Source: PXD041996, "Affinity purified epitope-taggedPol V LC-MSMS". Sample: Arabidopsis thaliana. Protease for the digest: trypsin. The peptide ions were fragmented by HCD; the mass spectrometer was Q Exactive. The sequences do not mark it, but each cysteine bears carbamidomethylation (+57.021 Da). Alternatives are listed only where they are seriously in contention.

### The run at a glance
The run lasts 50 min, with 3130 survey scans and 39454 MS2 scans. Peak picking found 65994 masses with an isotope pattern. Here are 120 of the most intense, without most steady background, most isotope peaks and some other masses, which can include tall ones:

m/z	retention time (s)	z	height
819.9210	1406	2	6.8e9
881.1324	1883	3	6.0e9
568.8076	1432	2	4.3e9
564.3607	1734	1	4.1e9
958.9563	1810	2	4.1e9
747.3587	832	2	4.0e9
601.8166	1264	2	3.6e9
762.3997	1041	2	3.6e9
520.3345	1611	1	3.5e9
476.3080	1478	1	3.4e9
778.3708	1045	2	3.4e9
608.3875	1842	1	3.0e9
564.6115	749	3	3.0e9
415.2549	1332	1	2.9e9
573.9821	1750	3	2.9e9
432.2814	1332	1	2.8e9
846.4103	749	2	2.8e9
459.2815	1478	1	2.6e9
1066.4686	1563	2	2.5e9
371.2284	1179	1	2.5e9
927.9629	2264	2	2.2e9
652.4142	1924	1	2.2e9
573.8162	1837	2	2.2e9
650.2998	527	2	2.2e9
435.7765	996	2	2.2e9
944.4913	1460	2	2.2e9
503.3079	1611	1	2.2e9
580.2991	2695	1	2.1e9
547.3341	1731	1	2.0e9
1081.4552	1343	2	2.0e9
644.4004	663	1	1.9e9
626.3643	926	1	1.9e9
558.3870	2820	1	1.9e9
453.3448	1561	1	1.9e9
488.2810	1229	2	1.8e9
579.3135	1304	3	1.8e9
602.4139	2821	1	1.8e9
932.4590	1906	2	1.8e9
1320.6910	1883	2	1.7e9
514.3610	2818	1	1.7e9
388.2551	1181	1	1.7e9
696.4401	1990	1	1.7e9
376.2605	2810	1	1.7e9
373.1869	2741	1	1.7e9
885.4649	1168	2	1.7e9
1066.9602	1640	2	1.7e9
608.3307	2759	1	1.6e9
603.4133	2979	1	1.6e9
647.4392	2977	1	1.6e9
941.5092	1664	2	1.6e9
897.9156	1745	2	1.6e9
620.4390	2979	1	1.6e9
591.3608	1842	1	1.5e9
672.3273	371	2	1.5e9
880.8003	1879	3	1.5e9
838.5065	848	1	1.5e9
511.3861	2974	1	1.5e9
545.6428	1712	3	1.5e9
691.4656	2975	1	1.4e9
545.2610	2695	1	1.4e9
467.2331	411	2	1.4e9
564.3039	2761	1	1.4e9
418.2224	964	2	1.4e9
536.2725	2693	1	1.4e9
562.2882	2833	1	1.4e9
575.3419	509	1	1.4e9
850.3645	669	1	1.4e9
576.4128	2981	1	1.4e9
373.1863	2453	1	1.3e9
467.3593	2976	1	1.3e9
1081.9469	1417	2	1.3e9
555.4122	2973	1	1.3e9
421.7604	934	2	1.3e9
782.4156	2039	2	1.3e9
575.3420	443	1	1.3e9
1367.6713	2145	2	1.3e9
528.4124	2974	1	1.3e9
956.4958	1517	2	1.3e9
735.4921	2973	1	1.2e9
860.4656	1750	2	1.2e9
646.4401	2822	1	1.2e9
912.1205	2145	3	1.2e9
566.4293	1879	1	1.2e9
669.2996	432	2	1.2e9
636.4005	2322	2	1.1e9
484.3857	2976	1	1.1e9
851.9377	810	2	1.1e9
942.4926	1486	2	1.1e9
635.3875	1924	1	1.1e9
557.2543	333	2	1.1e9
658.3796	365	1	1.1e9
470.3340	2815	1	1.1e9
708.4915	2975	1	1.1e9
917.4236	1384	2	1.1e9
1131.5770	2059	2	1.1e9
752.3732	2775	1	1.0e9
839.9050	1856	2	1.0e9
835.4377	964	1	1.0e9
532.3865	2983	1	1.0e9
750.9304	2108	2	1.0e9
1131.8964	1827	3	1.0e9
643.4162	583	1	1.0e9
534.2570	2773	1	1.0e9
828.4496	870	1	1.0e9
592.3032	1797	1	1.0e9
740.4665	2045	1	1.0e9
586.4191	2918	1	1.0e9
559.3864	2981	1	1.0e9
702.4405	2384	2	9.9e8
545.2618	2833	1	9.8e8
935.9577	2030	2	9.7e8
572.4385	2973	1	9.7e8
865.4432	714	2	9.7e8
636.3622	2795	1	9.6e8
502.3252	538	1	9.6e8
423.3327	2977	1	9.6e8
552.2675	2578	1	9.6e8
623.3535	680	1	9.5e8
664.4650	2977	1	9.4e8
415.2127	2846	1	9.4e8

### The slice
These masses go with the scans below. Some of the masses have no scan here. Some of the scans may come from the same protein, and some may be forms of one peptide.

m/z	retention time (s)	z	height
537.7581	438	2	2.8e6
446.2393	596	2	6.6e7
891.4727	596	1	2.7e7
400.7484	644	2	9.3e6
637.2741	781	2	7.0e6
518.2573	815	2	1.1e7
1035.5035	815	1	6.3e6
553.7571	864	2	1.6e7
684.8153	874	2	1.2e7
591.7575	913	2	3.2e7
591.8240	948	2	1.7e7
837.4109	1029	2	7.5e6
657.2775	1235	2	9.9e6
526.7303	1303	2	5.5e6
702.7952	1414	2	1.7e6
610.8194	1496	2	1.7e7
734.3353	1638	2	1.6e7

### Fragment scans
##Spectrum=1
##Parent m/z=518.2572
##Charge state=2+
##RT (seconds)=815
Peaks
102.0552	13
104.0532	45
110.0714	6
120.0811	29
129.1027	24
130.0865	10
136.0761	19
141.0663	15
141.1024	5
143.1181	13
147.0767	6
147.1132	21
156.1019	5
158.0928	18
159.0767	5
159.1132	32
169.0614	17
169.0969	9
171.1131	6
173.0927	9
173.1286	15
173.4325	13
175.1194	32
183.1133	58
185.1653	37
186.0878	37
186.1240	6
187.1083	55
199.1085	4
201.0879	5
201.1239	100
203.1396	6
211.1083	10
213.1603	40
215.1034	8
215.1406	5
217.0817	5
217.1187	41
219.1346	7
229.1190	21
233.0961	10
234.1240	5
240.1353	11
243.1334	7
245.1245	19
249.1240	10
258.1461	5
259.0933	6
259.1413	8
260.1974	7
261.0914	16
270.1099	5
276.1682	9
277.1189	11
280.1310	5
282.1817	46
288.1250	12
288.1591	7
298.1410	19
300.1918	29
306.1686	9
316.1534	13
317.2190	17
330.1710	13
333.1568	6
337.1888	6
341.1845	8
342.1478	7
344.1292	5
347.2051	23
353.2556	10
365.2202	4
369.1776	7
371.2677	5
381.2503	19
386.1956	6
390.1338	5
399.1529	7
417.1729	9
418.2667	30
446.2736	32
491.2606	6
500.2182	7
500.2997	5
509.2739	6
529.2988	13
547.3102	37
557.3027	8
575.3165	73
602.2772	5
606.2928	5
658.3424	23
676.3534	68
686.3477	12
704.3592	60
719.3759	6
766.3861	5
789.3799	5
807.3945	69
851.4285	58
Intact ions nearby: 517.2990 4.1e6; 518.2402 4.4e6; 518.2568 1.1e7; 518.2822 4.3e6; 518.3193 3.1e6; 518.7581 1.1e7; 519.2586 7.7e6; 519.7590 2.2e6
What each peak is: 147.1132 [y1 +K]; 260.1974 [y2 +L]; 317.2190 [y3 +G]; 418.2667 [y4 +T]; 547.3102 [y5 +E]; 676.3534 [y6 +E]; 807.3945 [y7 +M]; 229.1190 [b2 +EV]; 129.1027 [y1-H2O]; 130.0865 [y1-NH3]; 300.1918 [y3-NH3]; 529.2988 [y5-H2O]; 658.3424 [y6-H2O]; 789.3799 [y7-H2O]; 211.1083 [b2-H2O]; 342.1478 [b3-H2O]; 102.0552 [a1]; 201.1239 [a2]; 390.1338 [int. MEE]; 104.0532 [immonium M]
Interpretation: EVMEETGLK
Reliability: confident, 99%
Protein: Nudix hydrolase 1 (NUDT1, Q9CA40)
Another precursor seems to contribute: ANFEEVATR (2+), giving 175.1194 [y1]; 186.0878 [b2]; 276.1682 [y2]; 333.1568 [b3]; 347.2051 [y3]; 446.2736 [y4]; 575.3165 [y5]; 704.3592 [y6]; 851.4285 [y7]

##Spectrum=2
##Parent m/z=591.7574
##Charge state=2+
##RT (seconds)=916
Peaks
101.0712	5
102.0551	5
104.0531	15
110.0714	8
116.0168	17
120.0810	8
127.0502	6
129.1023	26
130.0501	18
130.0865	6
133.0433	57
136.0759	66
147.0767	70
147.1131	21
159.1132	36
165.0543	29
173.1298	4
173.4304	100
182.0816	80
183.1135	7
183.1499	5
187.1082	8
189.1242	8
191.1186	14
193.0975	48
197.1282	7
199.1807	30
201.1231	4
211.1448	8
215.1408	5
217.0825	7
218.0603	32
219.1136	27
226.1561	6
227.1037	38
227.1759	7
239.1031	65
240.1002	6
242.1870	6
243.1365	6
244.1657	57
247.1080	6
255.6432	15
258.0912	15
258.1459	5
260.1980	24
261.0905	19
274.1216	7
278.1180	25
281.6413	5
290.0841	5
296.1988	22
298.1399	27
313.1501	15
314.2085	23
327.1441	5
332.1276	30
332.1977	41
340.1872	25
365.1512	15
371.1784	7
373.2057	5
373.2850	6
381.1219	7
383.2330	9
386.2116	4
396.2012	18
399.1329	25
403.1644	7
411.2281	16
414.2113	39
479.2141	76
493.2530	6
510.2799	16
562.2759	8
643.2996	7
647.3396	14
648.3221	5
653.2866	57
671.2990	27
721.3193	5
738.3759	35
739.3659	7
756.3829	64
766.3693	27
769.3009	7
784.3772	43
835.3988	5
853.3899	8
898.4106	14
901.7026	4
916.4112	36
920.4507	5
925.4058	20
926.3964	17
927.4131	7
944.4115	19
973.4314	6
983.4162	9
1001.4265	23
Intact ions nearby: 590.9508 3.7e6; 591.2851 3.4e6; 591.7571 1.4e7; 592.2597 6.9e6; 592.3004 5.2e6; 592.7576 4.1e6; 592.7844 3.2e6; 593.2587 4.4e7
What each peak is: 182.0816 [y1 +Y]; 239.1031 [y2 +G]; 399.1329 [y3 +C]; 769.3009 [y6 +PCL]; 925.4058 [y7 +R]; 414.2113 [b3 +EQR]; 671.2990 [b5 +PC]; 784.3772 [b6 +L]; 944.4115 [b7 +C]; 1001.4265 [b8 +G]; 381.1219 [y3-H2O]; 240.1002 [b2-H2O]; 396.2012 [b3-H2O]; 493.2530 [b4-H2O]; 653.2866 [b5-H2O]; 327.1441 [b5-H2O^2]; 766.3693 [b6-H2O]; 926.3964 [b7-H2O]; 983.4162 [b8-H2O]; 102.0551 [a1]; 386.2116 [a3]; 643.2996 [a5]; 756.3829 [a6]; 916.4112 [a7]; 973.4314 [a8]; 371.1784 [int. PCL]; 101.0712 [immonium Q]; 133.0433 [immonium C(cam)]; 136.0759 [immonium Y]
Interpretation: EQRPCLCGY
Reliability: confident, 99%
Protein: Bifunctional inhibitor/lipid-transfer protein/seed storage 2S albumin superfamily protein (TED4, A0A1I9LP30)

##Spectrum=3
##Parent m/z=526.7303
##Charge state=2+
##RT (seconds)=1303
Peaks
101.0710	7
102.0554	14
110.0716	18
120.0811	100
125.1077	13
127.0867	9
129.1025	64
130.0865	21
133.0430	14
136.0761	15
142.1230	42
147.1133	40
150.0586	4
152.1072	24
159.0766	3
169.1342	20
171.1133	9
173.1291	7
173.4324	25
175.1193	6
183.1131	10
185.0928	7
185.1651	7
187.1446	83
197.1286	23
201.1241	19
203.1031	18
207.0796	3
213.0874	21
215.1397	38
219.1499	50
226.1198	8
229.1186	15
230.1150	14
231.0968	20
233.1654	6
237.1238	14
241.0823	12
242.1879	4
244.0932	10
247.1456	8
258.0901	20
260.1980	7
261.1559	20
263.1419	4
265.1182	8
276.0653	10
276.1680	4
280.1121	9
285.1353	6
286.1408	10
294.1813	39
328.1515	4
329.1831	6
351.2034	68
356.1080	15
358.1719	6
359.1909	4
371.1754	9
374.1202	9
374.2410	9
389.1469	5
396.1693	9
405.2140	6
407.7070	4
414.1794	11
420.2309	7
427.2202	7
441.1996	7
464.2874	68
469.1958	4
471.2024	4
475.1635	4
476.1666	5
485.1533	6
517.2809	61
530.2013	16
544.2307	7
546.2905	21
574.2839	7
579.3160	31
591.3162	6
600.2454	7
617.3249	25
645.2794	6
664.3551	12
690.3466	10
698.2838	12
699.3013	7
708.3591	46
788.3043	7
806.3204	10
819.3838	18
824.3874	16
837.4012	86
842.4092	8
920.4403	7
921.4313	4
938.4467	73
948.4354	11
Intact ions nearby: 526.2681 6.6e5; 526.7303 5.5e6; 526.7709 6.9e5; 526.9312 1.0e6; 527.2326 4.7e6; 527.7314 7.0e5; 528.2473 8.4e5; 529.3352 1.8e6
What each peak is: no assignments
Interpretation: no confident match

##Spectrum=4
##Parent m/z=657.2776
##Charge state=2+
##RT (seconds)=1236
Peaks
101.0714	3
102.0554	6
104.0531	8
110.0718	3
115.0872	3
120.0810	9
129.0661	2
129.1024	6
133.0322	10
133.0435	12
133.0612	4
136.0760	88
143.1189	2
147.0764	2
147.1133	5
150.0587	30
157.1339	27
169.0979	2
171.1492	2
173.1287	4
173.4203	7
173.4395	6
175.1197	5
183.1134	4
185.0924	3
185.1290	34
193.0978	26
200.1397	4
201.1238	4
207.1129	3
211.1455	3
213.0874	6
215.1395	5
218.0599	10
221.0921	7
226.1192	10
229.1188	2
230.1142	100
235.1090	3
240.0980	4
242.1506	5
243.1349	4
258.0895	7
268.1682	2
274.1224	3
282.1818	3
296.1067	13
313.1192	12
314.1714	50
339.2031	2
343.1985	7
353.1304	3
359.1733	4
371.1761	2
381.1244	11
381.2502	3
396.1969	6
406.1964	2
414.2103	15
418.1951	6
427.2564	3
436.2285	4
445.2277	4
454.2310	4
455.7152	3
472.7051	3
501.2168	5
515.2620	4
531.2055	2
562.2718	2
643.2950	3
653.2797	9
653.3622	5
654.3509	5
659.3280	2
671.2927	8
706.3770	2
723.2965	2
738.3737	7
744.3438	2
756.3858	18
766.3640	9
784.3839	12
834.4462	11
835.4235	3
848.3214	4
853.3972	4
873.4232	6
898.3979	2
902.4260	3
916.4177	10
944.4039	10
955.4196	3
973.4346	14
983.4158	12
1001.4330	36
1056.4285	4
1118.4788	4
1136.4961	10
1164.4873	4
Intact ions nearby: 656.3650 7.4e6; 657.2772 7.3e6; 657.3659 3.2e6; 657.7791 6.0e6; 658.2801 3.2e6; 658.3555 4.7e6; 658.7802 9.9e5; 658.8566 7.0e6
Compared with scan 2, this peptide measures about 131.04 Da heavier. The peaks in common include scan 2's b3, b5, b6, b7 and b8. Shifted by that mass: scan 2's y1 to 313.1192 (y2 here), y7 to 1056.4285 (y8 here).
What each peak is: 150.0587 [y1 +M]; 313.1192 [y2 +Y]; 1056.4285 [y8]; 414.2103 [b3 +EQR]; 671.2927 [b5 +PC]; 784.3839 [b6 +L]; 944.4039 [b7 +C]; 472.7051 [b7^2]; 1001.4330 [b8 +G]; 501.2168 [b8^2]; 1164.4873 [b9 +Y]; 240.0980 [b2-H2O]; 396.1969 [b3-H2O]; 653.2797 [b5-H2O]; 766.3640 [b6-H2O]; 983.4158 [b8-H2O]; 102.0554 [a1]; 230.1142 [a2]; 643.2950 [a5]; 973.4346 [a8]; 1136.4961 [a9]; 193.0978 [int. GY-CO]; 218.0599 [int. CG]; 221.0921 [int. GY]; 258.0895 [int. PC]; 274.1224 [int. CL]; 371.1761 [int. PCL]; 381.1244 [int. CGY]; 531.2055 [int. PCLC]; 101.0714 [immonium Q]; 104.0531 [immonium M]; 133.0435 [immonium C(cam)]; 136.0760 [immonium Y]
Interpretation: EQRPCLCGYM
Reliability: confident, 99%
Protein: Bifunctional inhibitor/lipid-transfer protein/seed storage 2S albumin superfamily protein (TED4, A0A1I9LP30)

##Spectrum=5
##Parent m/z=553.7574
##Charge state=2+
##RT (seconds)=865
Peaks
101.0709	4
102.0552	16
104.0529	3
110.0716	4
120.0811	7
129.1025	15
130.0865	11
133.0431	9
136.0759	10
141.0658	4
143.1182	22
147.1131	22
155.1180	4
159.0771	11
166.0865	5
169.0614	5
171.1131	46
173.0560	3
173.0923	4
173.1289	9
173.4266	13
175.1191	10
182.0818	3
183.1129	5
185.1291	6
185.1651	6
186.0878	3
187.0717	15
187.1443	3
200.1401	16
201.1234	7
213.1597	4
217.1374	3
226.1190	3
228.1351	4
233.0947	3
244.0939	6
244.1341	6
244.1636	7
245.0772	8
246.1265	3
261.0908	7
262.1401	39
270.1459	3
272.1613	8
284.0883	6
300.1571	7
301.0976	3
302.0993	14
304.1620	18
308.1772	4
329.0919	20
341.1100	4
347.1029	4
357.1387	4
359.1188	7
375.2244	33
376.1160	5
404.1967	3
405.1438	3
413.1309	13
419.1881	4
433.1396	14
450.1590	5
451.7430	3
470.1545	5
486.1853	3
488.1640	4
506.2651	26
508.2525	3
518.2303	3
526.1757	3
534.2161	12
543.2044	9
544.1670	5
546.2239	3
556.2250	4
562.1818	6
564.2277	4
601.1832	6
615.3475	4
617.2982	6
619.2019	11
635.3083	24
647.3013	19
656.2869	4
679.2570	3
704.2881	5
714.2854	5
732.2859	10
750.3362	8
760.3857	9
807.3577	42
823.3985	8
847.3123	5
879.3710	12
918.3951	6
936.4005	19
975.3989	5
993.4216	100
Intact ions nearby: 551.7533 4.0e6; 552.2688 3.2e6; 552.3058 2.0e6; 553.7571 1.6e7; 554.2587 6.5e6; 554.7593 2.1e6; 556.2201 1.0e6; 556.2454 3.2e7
What each peak is: 147.1131 [y1 +K]; 262.1401 [y2 +D]; 375.2244 [y3 +I]; 506.2651 [y4 +M]; 635.3083 [y5 +E]; 750.3362 [y6 +D]; 807.3577 [y7 +G]; 936.4005 [y8 +E]; 993.4216 [y9 +G]; 171.1131 [b2 +IG]; 300.1571 [b3 +E]; 732.2859 [b7]; 129.1025 [y1-H2O]; 130.0865 [y1-NH3]; 617.2982 [y5-H2O]; 918.3951 [y8-H2O]; 143.1182 [a2]; 272.1613 [a3]; 159.0771 [int. GE-CO]; 169.0614 [int. GE-H2O]; 173.0560 [int. GD]; 187.0717 [int. GE]; 233.0947 [int. EM-CO]; 244.0939 [int. GEG]; 245.0772 [int. DE]; 261.0908 [int. EM]; 284.0883 [int. EGD-H2O]; 302.0993 [int. EGD]; 359.1188 [int. GEGD]; 376.1160 [int. DEM]; 433.1396 [int. GDEM]; 102.0552 [immonium E]; 104.0529 [immonium M]
Interpretation: IGEGDEMIDK
Reliability: confident, 99%
Protein: Small ribosomal subunit protein mL104 (rPPR9) (PNM1, Q9FME4)

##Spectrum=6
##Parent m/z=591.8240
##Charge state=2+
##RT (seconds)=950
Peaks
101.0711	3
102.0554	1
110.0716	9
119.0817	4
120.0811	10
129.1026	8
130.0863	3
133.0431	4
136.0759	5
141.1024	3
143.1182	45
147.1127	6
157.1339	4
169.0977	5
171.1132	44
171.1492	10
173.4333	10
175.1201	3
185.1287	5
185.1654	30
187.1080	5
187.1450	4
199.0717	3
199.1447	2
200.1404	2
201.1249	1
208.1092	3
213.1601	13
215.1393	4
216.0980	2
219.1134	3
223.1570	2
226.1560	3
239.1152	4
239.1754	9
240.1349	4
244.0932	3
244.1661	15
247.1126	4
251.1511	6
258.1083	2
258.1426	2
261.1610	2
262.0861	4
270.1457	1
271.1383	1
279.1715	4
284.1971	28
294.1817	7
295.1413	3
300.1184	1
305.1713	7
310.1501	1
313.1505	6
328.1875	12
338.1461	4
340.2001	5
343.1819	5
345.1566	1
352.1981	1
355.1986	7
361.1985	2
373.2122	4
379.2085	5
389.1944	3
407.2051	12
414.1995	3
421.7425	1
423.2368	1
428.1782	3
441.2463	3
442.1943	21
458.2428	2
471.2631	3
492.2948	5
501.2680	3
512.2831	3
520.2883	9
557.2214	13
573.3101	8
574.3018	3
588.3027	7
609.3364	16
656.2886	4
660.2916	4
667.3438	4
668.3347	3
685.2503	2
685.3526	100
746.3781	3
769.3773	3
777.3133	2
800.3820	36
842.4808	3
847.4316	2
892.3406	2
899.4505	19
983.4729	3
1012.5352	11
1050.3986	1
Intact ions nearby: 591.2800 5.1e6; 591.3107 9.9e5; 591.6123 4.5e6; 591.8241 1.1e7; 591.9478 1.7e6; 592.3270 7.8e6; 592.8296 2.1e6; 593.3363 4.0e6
What each peak is: 147.1127 [y1 +K]; 244.1661 [y2 +P]; 373.2122 [y3 +E]; 501.2680 [y4 +Q]; 588.3027 [y5 +S]; 685.3526 [y6 +P]; 343.1819 [y6^2]; 800.3820 [y7 +D]; 899.4505 [y8 +V]; 1012.5352 [y9 +L]; 171.1132 [b2 +AV]; 284.1971 [b3 +L]; 129.1026 [y1-H2O]; 130.0863 [y1-NH3]; 226.1560 [y2-H2O]; 355.1986 [y3-H2O]; 667.3438 [y6-H2O]; 143.1182 [a2]; 185.1654 [int. VL-CO]; 213.1601 [int. VL]; 216.0980 [int. SQ]; 258.1083 [int. QE]; 295.1413 [int. PSQ-H2O]; 300.1184 [int. DPS]; 313.1505 [int. PSQ]; 328.1875 [int. LVD]; 428.1782 [int. DPSQ]; 442.1943 [int. PSQE]; 101.0711 [immonium Q]; 102.0554 [immonium E]
Interpretation: AVLVDPSQEPK
Reliability: confident, 99%
Protein: Nudix hydrolase 1 (NUDT1, Q9CA40)

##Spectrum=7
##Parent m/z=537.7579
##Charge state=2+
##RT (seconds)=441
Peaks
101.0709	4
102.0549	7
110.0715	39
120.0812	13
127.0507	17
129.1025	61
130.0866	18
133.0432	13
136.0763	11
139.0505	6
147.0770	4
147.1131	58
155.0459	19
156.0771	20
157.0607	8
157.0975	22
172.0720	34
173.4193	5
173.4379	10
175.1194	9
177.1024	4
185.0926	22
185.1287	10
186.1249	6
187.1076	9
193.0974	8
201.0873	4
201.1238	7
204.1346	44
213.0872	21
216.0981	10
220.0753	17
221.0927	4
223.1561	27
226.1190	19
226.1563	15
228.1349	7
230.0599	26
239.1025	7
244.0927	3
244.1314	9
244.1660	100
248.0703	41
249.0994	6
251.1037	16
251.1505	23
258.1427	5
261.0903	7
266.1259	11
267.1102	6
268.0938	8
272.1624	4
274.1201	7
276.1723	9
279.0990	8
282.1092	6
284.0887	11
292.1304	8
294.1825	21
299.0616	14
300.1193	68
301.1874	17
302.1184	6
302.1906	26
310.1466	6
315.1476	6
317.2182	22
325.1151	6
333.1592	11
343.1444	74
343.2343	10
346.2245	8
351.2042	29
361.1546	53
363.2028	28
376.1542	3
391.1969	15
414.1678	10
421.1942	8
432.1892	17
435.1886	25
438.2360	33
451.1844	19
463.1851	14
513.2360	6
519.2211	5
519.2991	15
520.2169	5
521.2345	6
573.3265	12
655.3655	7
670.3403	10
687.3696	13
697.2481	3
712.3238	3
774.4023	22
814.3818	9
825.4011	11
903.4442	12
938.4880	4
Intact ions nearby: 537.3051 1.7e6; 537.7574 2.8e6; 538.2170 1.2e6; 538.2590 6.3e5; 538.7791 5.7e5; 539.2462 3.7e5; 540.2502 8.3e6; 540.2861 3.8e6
What each peak is: 147.1131 [y1 +K]; 244.1660 [y2 +P]; 343.2343 [y3 +V]; 573.3265 [y5 +TE]; 687.3696 [y6 +N]; 774.4023 [y7 +S]; 903.4442 [y8 +E]; 172.0720 [b2 +GN]; 129.1025 [y1-H2O]; 130.0866 [y1-NH3]; 226.1563 [y2-H2O]; 670.3403 [y6-NH3]; 155.0459 [b2-NH3]; 284.0887 [b3-NH3]; 102.0549 [immonium E]
Interpretation: GNESNTEVPK
Reliability: confident, 99%
Protein: GrpE protein homolog 1, mitochondrial (Mge1, Q9FLP3)

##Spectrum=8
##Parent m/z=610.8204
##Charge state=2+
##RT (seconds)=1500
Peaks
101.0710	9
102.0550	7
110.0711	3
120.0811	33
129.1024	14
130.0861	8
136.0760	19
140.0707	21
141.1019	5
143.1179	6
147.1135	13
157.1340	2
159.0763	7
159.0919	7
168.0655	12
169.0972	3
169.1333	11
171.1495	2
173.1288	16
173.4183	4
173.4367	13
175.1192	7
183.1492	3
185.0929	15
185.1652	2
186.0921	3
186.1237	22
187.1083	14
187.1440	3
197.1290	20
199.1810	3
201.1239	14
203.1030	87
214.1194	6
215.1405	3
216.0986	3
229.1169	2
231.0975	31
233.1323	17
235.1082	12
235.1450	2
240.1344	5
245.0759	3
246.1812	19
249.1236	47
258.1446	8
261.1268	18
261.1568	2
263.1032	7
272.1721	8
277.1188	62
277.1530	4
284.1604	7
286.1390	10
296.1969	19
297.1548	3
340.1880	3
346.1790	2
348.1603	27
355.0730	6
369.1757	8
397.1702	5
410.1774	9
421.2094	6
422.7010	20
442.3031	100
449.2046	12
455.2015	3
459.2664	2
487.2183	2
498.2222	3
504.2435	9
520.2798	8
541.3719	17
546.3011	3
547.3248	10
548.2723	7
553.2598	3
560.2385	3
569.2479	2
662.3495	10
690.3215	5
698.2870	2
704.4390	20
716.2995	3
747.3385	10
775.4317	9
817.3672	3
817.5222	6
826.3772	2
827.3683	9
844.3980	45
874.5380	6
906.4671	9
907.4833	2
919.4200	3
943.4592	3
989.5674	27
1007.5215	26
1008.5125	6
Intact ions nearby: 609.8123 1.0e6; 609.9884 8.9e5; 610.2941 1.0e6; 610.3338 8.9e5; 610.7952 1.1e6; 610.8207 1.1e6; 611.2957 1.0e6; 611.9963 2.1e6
What each peak is: 175.1192 [y1 +R]; 547.3248 [y5]; 662.3495 [y6 +D]; 775.4317 [y7 +L]; 906.4671 [y8 +M]; 1007.5215 [y9 +T]; 214.1194 [b2 +NV]; 297.1548 [b3-H2O]; 186.1237 [a2]
Interpretation: NVTMLDIASTR
Reliability: probable, 90%
Protein: Aspartokinase 1, chloroplastic (AK1, Q9LYU8) (or a close relative)

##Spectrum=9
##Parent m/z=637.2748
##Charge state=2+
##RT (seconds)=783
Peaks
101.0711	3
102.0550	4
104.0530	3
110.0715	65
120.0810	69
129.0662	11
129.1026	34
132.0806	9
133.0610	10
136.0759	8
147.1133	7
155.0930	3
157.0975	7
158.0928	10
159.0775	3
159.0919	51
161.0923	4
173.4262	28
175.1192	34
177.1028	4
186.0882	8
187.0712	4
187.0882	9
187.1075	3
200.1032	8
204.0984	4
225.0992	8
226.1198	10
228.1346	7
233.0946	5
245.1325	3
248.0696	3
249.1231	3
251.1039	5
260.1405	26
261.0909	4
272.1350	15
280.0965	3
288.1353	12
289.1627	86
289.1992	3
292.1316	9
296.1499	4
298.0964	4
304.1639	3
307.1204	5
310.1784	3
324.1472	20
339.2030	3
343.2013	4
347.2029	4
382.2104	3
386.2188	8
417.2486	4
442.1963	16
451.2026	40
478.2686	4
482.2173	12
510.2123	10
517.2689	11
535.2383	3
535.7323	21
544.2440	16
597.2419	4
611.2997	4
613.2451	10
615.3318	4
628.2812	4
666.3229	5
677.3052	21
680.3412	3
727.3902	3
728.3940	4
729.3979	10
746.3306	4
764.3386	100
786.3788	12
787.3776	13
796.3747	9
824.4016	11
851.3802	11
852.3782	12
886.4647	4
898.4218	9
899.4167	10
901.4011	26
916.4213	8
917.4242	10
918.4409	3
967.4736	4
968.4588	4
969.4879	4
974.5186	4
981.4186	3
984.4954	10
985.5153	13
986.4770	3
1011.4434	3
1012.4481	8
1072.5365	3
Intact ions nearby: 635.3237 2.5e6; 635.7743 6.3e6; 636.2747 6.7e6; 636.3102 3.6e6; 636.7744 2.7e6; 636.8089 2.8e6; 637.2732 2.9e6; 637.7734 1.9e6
What each peak is: 175.1192 [y1 +R]; 289.1627 [y2 +N]; 517.2689 [y4 +LD]; 677.3052 [y5 +C]; 764.3386 [y6 +S]; 901.4011 [y7 +H]; 451.2026 [y7^2]; 544.2440 [y8^2 +W]; 187.0712 [b2 +AD]; 510.2123 [b4 +WH]; 597.2419 [b5 +S]; 158.0928 [y1-NH3]; 272.1350 [y2-NH3]; 746.3306 [y6-H2O]; 442.1963 [y7-H2O^2]; 535.2383 [y8-H2O^2]; 535.7323 [y8-NH3^2]; 159.0775 [a2]; 482.2173 [a4]; 225.0992 [int. HS]; 248.0696 [int. SC]; 296.1499 [int. WH-CO]; 324.1472 [int. WH]; 110.0715 [immonium H]; 159.0919 [immonium W]
Interpretation: ADWHSCLDNR
Reliability: confident, 99%
Protein: Aconitate hydratase 1 (ACO1, Q42560)

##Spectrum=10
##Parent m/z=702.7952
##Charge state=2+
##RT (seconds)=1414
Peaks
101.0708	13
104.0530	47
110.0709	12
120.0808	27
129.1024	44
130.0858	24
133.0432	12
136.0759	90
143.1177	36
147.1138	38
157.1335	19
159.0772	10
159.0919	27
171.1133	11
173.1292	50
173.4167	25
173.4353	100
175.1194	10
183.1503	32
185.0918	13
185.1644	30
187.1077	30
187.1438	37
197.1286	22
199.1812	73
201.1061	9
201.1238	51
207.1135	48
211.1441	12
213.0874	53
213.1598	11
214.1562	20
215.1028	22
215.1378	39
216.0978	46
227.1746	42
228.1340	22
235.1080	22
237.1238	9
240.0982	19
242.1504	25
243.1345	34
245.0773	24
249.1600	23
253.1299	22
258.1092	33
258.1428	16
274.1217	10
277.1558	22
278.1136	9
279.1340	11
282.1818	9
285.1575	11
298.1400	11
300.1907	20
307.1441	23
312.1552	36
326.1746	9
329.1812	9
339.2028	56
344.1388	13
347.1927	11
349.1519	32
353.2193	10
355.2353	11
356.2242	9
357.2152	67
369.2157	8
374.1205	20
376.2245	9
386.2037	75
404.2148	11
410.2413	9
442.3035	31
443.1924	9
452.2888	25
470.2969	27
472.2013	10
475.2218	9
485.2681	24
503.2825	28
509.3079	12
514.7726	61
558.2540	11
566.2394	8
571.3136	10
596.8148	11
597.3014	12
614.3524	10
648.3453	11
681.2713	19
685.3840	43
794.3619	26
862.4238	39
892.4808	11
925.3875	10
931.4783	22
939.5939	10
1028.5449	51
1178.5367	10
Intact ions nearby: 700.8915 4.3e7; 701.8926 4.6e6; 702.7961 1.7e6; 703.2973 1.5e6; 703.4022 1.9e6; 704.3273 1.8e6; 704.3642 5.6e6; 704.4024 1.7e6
What each peak is: 147.1138 [y1 +K]; 307.1441 [y2 +C]; 566.2394 [y4 +CV]; 681.2713 [y5 +D]; 794.3619 [y6 +L]; 925.3875 [y7 +M]; 235.1080 [b2 +AY]; 349.1519 [b3 +N]; 129.1024 [y1-H2O]; 130.0858 [y1-NH3]; 207.1135 [a2]; 104.0530 [immonium M]; 133.0432 [immonium C(cam)]; 136.0759 [immonium Y]
Interpretation: AYNMMLDCVCK
Reliability: confident, 99%
Protein: Small ribosomal subunit protein mL104 (rPPR9) (PNM1, Q9FME4)

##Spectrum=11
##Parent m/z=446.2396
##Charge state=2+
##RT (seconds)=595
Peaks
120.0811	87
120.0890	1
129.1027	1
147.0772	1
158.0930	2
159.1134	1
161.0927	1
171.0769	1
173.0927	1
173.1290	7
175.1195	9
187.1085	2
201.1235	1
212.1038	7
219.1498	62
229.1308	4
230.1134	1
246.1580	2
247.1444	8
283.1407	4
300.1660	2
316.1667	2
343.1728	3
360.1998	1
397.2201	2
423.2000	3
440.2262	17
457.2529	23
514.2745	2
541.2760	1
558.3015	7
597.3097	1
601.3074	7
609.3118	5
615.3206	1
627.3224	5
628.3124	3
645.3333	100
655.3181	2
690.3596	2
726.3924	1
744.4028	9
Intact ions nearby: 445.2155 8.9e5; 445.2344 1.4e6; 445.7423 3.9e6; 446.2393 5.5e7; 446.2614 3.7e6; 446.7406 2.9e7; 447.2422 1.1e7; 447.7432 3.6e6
What each peak is: 175.1195 [y1 +R]; 246.1580 [y2 +A]; 360.1998 [y3 +N]; 457.2529 [y4 +P]; 229.1308 [y4^2]; 558.3015 [y5 +T]; 645.3333 [y6 +S]; 744.4028 [y7 +V]; 247.1444 [b2 +FV]; 158.0930 [y1-NH3]; 343.1728 [y3-NH3]; 440.2262 [y4-NH3]; 541.2760 [y5-NH3]; 627.3224 [y6-H2O]; 726.3924 [y7-H2O]; 316.1667 [b3-H2O]; 628.3124 [b6-H2O]; 219.1498 [a2]; 159.1134 [int. VS-CO]; 187.1085 [int. VS]; 212.1038 [int. PN]; 283.1407 [int. PNA]; 120.0811 [immonium F]
Interpretation: FVSTPNAR
Reliability: confident, 99%
Protein: Bifunctional inhibitor/lipid-transfer protein/seed storage 2S albumin superfamily protein (TED4, A0A1I9LP30)

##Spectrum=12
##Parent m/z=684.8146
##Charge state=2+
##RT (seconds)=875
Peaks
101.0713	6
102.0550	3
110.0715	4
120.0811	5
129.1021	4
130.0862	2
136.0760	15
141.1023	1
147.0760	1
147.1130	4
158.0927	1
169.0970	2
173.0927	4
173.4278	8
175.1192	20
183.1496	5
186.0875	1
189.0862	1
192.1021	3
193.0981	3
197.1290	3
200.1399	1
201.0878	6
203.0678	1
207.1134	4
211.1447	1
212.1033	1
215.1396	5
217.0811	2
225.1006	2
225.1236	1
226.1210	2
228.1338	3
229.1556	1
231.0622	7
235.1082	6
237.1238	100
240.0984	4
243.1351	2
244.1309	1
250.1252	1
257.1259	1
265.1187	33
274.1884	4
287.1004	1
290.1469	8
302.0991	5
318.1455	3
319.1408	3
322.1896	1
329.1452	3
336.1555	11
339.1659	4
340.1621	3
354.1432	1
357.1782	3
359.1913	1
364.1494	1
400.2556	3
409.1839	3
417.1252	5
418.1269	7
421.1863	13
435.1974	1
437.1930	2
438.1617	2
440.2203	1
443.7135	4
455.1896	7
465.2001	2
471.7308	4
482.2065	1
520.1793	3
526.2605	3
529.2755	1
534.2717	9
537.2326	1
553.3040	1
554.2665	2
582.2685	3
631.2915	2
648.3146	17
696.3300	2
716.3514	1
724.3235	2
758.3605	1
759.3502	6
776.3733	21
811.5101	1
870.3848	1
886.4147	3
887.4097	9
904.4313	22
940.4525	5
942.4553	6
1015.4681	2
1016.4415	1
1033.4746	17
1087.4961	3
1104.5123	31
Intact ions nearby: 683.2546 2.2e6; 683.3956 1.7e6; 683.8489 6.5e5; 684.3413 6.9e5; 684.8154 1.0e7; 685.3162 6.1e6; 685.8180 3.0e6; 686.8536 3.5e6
What each peak is: 175.1192 [y1 +R]; 290.1469 [y2 +D]; 421.1863 [y3 +M]; 534.2717 [y4 +L]; 648.3146 [y5 +N]; 776.3733 [y6 +Q]; 904.4313 [y7 +Q]; 1033.4746 [y8 +E]; 1104.5123 [y9 +A]; 265.1187 [b2 +TY]; 336.1555 [b3 +A]; 465.2001 [b4 +E]; 158.0927 [y1-NH3]; 631.2915 [y5-NH3]; 758.3605 [y6-H2O]; 759.3502 [y6-NH3]; 886.4147 [y7-H2O]; 887.4097 [y7-NH3]; 443.7135 [y7-H2O^2]; 1015.4681 [y8-H2O]; 1016.4415 [y8-NH3]; 318.1455 [b3-H2O]; 237.1238 [a2]; 173.0927 [int. AE-CO]; 200.1399 [int. NL-CO]; 201.0878 [int. AE]; 207.1134 [int. YA-CO]; 228.1338 [int. NL]; 235.1082 [int. YA]; 257.1259 [int. QQ]; 329.1452 [int. AEQ]; 364.1494 [int. YAE]; 101.0713 [immonium Q]; 102.0550 [immonium E]; 136.0760 [immonium Y]
Interpretation: TYAEQQNLMDR
Reliability: confident, 99%
Protein: GrpE protein homolog 1, mitochondrial (Mge1, Q9FLP3)

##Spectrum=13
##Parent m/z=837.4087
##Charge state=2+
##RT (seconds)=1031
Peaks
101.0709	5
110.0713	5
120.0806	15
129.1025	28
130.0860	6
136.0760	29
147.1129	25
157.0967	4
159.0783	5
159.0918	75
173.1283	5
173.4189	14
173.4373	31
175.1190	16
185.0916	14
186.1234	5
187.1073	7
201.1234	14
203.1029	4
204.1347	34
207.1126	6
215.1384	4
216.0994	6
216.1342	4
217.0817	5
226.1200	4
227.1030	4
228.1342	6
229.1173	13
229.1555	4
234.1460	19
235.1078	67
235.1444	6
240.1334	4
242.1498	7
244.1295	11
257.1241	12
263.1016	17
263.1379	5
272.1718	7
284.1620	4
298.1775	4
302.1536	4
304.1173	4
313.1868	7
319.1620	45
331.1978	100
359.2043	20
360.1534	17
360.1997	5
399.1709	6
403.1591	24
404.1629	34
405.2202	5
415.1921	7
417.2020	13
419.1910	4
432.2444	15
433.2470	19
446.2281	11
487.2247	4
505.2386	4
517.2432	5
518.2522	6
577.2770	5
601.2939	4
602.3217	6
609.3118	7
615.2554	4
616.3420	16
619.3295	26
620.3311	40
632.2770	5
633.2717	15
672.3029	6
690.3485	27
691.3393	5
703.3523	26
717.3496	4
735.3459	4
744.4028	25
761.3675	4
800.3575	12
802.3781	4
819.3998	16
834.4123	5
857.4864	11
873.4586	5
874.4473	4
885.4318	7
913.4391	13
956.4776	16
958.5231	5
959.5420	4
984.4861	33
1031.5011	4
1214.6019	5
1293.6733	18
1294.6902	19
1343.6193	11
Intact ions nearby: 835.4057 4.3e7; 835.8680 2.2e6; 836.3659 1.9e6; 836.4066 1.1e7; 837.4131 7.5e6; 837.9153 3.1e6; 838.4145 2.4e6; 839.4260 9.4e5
What each peak is: 147.1129 [y1 +K]; 234.1460 [y2 +S]; 331.1978 [y3 +P]; 446.2281 [y4 +D]; 690.3485 [y6 +PF]; 415.1921 [b3 +REE]; 672.3029 [b5 +QE]; 800.3575 [b6 +Q]; 913.4391 [b7 +L]; 984.4861 [b8 +A]; 1343.6193 [b11 +PFD]; 129.1025 [y1-H2O]; 130.0860 [y1-NH3]; 216.1342 [y2-H2O]; 313.1868 [y3-H2O]; 956.4776 [a8]; 101.0709 [immonium Q]; 120.0806 [immonium F]
Interpretation: REEQEQLAPFDPSK
Reliability: confident, 99%
Protein: Eukaryotic translation initiation factor 2 subunit beta (EIF2B, Q41969)

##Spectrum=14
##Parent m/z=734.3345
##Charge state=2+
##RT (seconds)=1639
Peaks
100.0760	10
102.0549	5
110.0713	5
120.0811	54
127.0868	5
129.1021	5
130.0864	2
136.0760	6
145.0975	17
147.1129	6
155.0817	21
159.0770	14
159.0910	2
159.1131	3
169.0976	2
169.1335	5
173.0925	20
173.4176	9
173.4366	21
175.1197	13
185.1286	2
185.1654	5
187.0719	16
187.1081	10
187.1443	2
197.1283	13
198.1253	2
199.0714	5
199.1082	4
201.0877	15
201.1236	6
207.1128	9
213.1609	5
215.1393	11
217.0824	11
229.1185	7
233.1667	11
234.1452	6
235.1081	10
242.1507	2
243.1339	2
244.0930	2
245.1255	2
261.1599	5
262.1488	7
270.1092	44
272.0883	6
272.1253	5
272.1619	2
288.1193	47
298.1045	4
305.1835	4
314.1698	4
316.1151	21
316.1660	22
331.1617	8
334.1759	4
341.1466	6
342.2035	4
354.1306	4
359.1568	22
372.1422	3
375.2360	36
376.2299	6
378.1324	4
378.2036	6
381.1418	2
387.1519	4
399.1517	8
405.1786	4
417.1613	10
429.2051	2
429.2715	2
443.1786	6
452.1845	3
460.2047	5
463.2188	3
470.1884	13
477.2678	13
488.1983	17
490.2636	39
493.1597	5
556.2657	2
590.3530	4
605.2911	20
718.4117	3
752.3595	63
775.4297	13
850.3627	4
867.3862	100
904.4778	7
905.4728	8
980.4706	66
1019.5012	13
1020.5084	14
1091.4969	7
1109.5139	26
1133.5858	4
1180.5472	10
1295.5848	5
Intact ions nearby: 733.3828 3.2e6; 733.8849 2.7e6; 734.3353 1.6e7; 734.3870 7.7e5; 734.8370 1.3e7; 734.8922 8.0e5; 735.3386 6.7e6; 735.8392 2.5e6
What each peak is: 175.1197 [y1 +R]; 262.1488 [y2 +S]; 375.2360 [y3 +L]; 490.2636 [y4 +D]; 605.2911 [y5 +D]; 752.3595 [y6 +F]; 867.3862 [y7 +D]; 980.4706 [y8 +I]; 1109.5139 [y9 +E]; 1180.5472 [y10 +A]; 1295.5848 [y11 +D]; 173.0925 [b2 +AT]; 288.1193 [b3 +D]; 359.1568 [b4 +A]; 488.1983 [b5 +E]; 245.1255 [y2-NH3]; 850.3627 [y7-NH3]; 1091.4969 [y9-H2O]; 155.0817 [b2-H2O]; 270.1092 [b3-H2O]; 341.1466 [b4-H2O]; 470.1884 [b5-H2O]; 145.0975 [a2]; 331.1617 [a4]; 460.2047 [a5]; 159.0770 [int. DA-CO]; 187.0719 [int. DA]; 199.0714 [int. TD-H2O]; 201.0877 [int. AE]; 201.1236 [int. LS]; 215.1393 [int. EI-CO]; 217.0824 [int. TD]; 229.1185 [int. ID]; 243.1339 [int. EI]; 298.1045 [int. DAE-H2O]; 314.1698 [int. AEI]; 316.1151 [int. DAE]; 378.1324 [int. DFD]; 417.1613 [int. TDAE]; 493.1597 [int. DFDD]; 102.0549 [immonium E]; 120.0811 [immonium F]
Interpretation: ATDAEIDFDDLSR
Reliability: confident, 99%
Protein: GrpE protein homolog 1, mitochondrial (Mge1, Q9FLP3)

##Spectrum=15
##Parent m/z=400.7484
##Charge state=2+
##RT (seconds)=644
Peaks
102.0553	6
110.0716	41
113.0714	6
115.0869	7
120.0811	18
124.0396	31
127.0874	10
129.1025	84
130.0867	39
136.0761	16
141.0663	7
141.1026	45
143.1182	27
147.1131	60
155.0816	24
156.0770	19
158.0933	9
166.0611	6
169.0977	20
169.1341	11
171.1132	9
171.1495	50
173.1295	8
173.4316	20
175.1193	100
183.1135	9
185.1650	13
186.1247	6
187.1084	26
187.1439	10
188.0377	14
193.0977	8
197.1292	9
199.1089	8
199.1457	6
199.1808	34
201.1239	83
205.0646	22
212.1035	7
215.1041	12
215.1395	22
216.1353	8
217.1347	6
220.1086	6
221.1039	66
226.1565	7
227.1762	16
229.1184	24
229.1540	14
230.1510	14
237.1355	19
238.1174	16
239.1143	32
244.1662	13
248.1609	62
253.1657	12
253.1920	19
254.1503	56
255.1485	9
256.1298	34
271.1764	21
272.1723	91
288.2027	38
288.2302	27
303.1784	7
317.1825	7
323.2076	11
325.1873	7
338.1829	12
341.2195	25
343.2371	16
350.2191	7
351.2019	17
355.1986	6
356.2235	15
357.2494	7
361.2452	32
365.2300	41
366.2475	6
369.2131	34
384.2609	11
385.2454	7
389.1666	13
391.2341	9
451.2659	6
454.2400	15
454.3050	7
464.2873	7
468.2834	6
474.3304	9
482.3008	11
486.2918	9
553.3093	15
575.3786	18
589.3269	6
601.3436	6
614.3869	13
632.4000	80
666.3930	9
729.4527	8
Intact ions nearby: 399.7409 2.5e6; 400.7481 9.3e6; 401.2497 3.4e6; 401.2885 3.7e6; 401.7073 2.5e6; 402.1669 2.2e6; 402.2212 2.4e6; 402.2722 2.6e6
What each peak is: 147.1131 [y1 +K]; 248.1609 [y2 +T]; 361.2452 [y3 +I]; 474.3304 [y4 +I]; 575.3786 [y5 +T]; 632.4000 [y6 +G]; 729.4527 [y7 +P]; 365.2300 [y7^2]; 169.0977 [b2 +AP]; 129.1025 [y1-H2O]; 130.0867 [y1-NH3]; 230.1510 [y2-H2O]; 343.2371 [y3-H2O]; 229.1540 [y4-NH3^2]; 614.3869 [y6-H2O]; 356.2235 [y7-H2O^2]; 141.1026 [a2]; 238.1174 [int. PGT-H2O]; 256.1298 [int. PGT]; 369.2131 [int. PGTI]; 385.2454 [int. GTII]; 482.3008 [int. PGTII]
Interpretation: APGTIITK
Reliability: confident, 99%
Protein: Aspartokinase 1, chloroplastic (AK1, Q9LYU8)

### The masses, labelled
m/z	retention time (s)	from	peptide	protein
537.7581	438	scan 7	GNESNTEVPK	Mge1
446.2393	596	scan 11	FVSTPNAR	TED4
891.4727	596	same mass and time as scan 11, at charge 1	FVSTPNAR	TED4
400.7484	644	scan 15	APGTIITK	AK1
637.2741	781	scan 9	ADWHSCLDNR	ACO1
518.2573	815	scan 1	EVMEETGLK	NUDT1
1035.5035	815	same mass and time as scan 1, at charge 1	EVMEETGLK	NUDT1
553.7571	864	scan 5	IGEGDEMIDK	PNM1
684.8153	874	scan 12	TYAEQQNLMDR	Mge1
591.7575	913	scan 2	EQRPCLCGY	TED4
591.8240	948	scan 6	AVLVDPSQEPK	NUDT1
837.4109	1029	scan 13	REEQEQLAPFDPSK	EIF2B
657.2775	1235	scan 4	EQRPCLCGYM	TED4
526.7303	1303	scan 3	not assigned	-
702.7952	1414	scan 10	AYNMMLDCVCK	PNM1
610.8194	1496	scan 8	NVTMLDIASTR	AK1 (or a close relative)
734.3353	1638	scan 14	ATDAEIDFDDLSR	Mge1

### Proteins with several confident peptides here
- Scans 1 and 6: 2 peptides of Nudix hydrolase 1 (NUDT1, Q9CA40). These scans cover residues 56-64 and 94-104 of its 147 residues.
- Scans 2, 4 and 11: 3 peptides of Bifunctional inhibitor/lipid-transfer protein/seed storage 2S albumin superfamily protein (TED4, A0A1I9LP30). These scans cover residues 83-92 and 100-107 of its 120 residues.
- Scans 5 and 10: 2 peptides of Small ribosomal subunit protein mL104 (rPPR9) (PNM1, Q9FME4). These scans cover residues 282-292 and 373-382 of its 521 residues.
- Scans 7, 12 and 14: 3 peptides of GrpE protein homolog 1, mitochondrial (Mge1, Q9FLP3). These scans cover residues 82-91, 104-116 and 147-157 of its 302 residues.
- Scans 8 and 15: 2 peptides of Aspartokinase 1, chloroplastic (AK1, Q9LYU8). These scans cover residues 375-382 and 399-409 of its 569 residues. 1 of the peptides could also come from a close relative.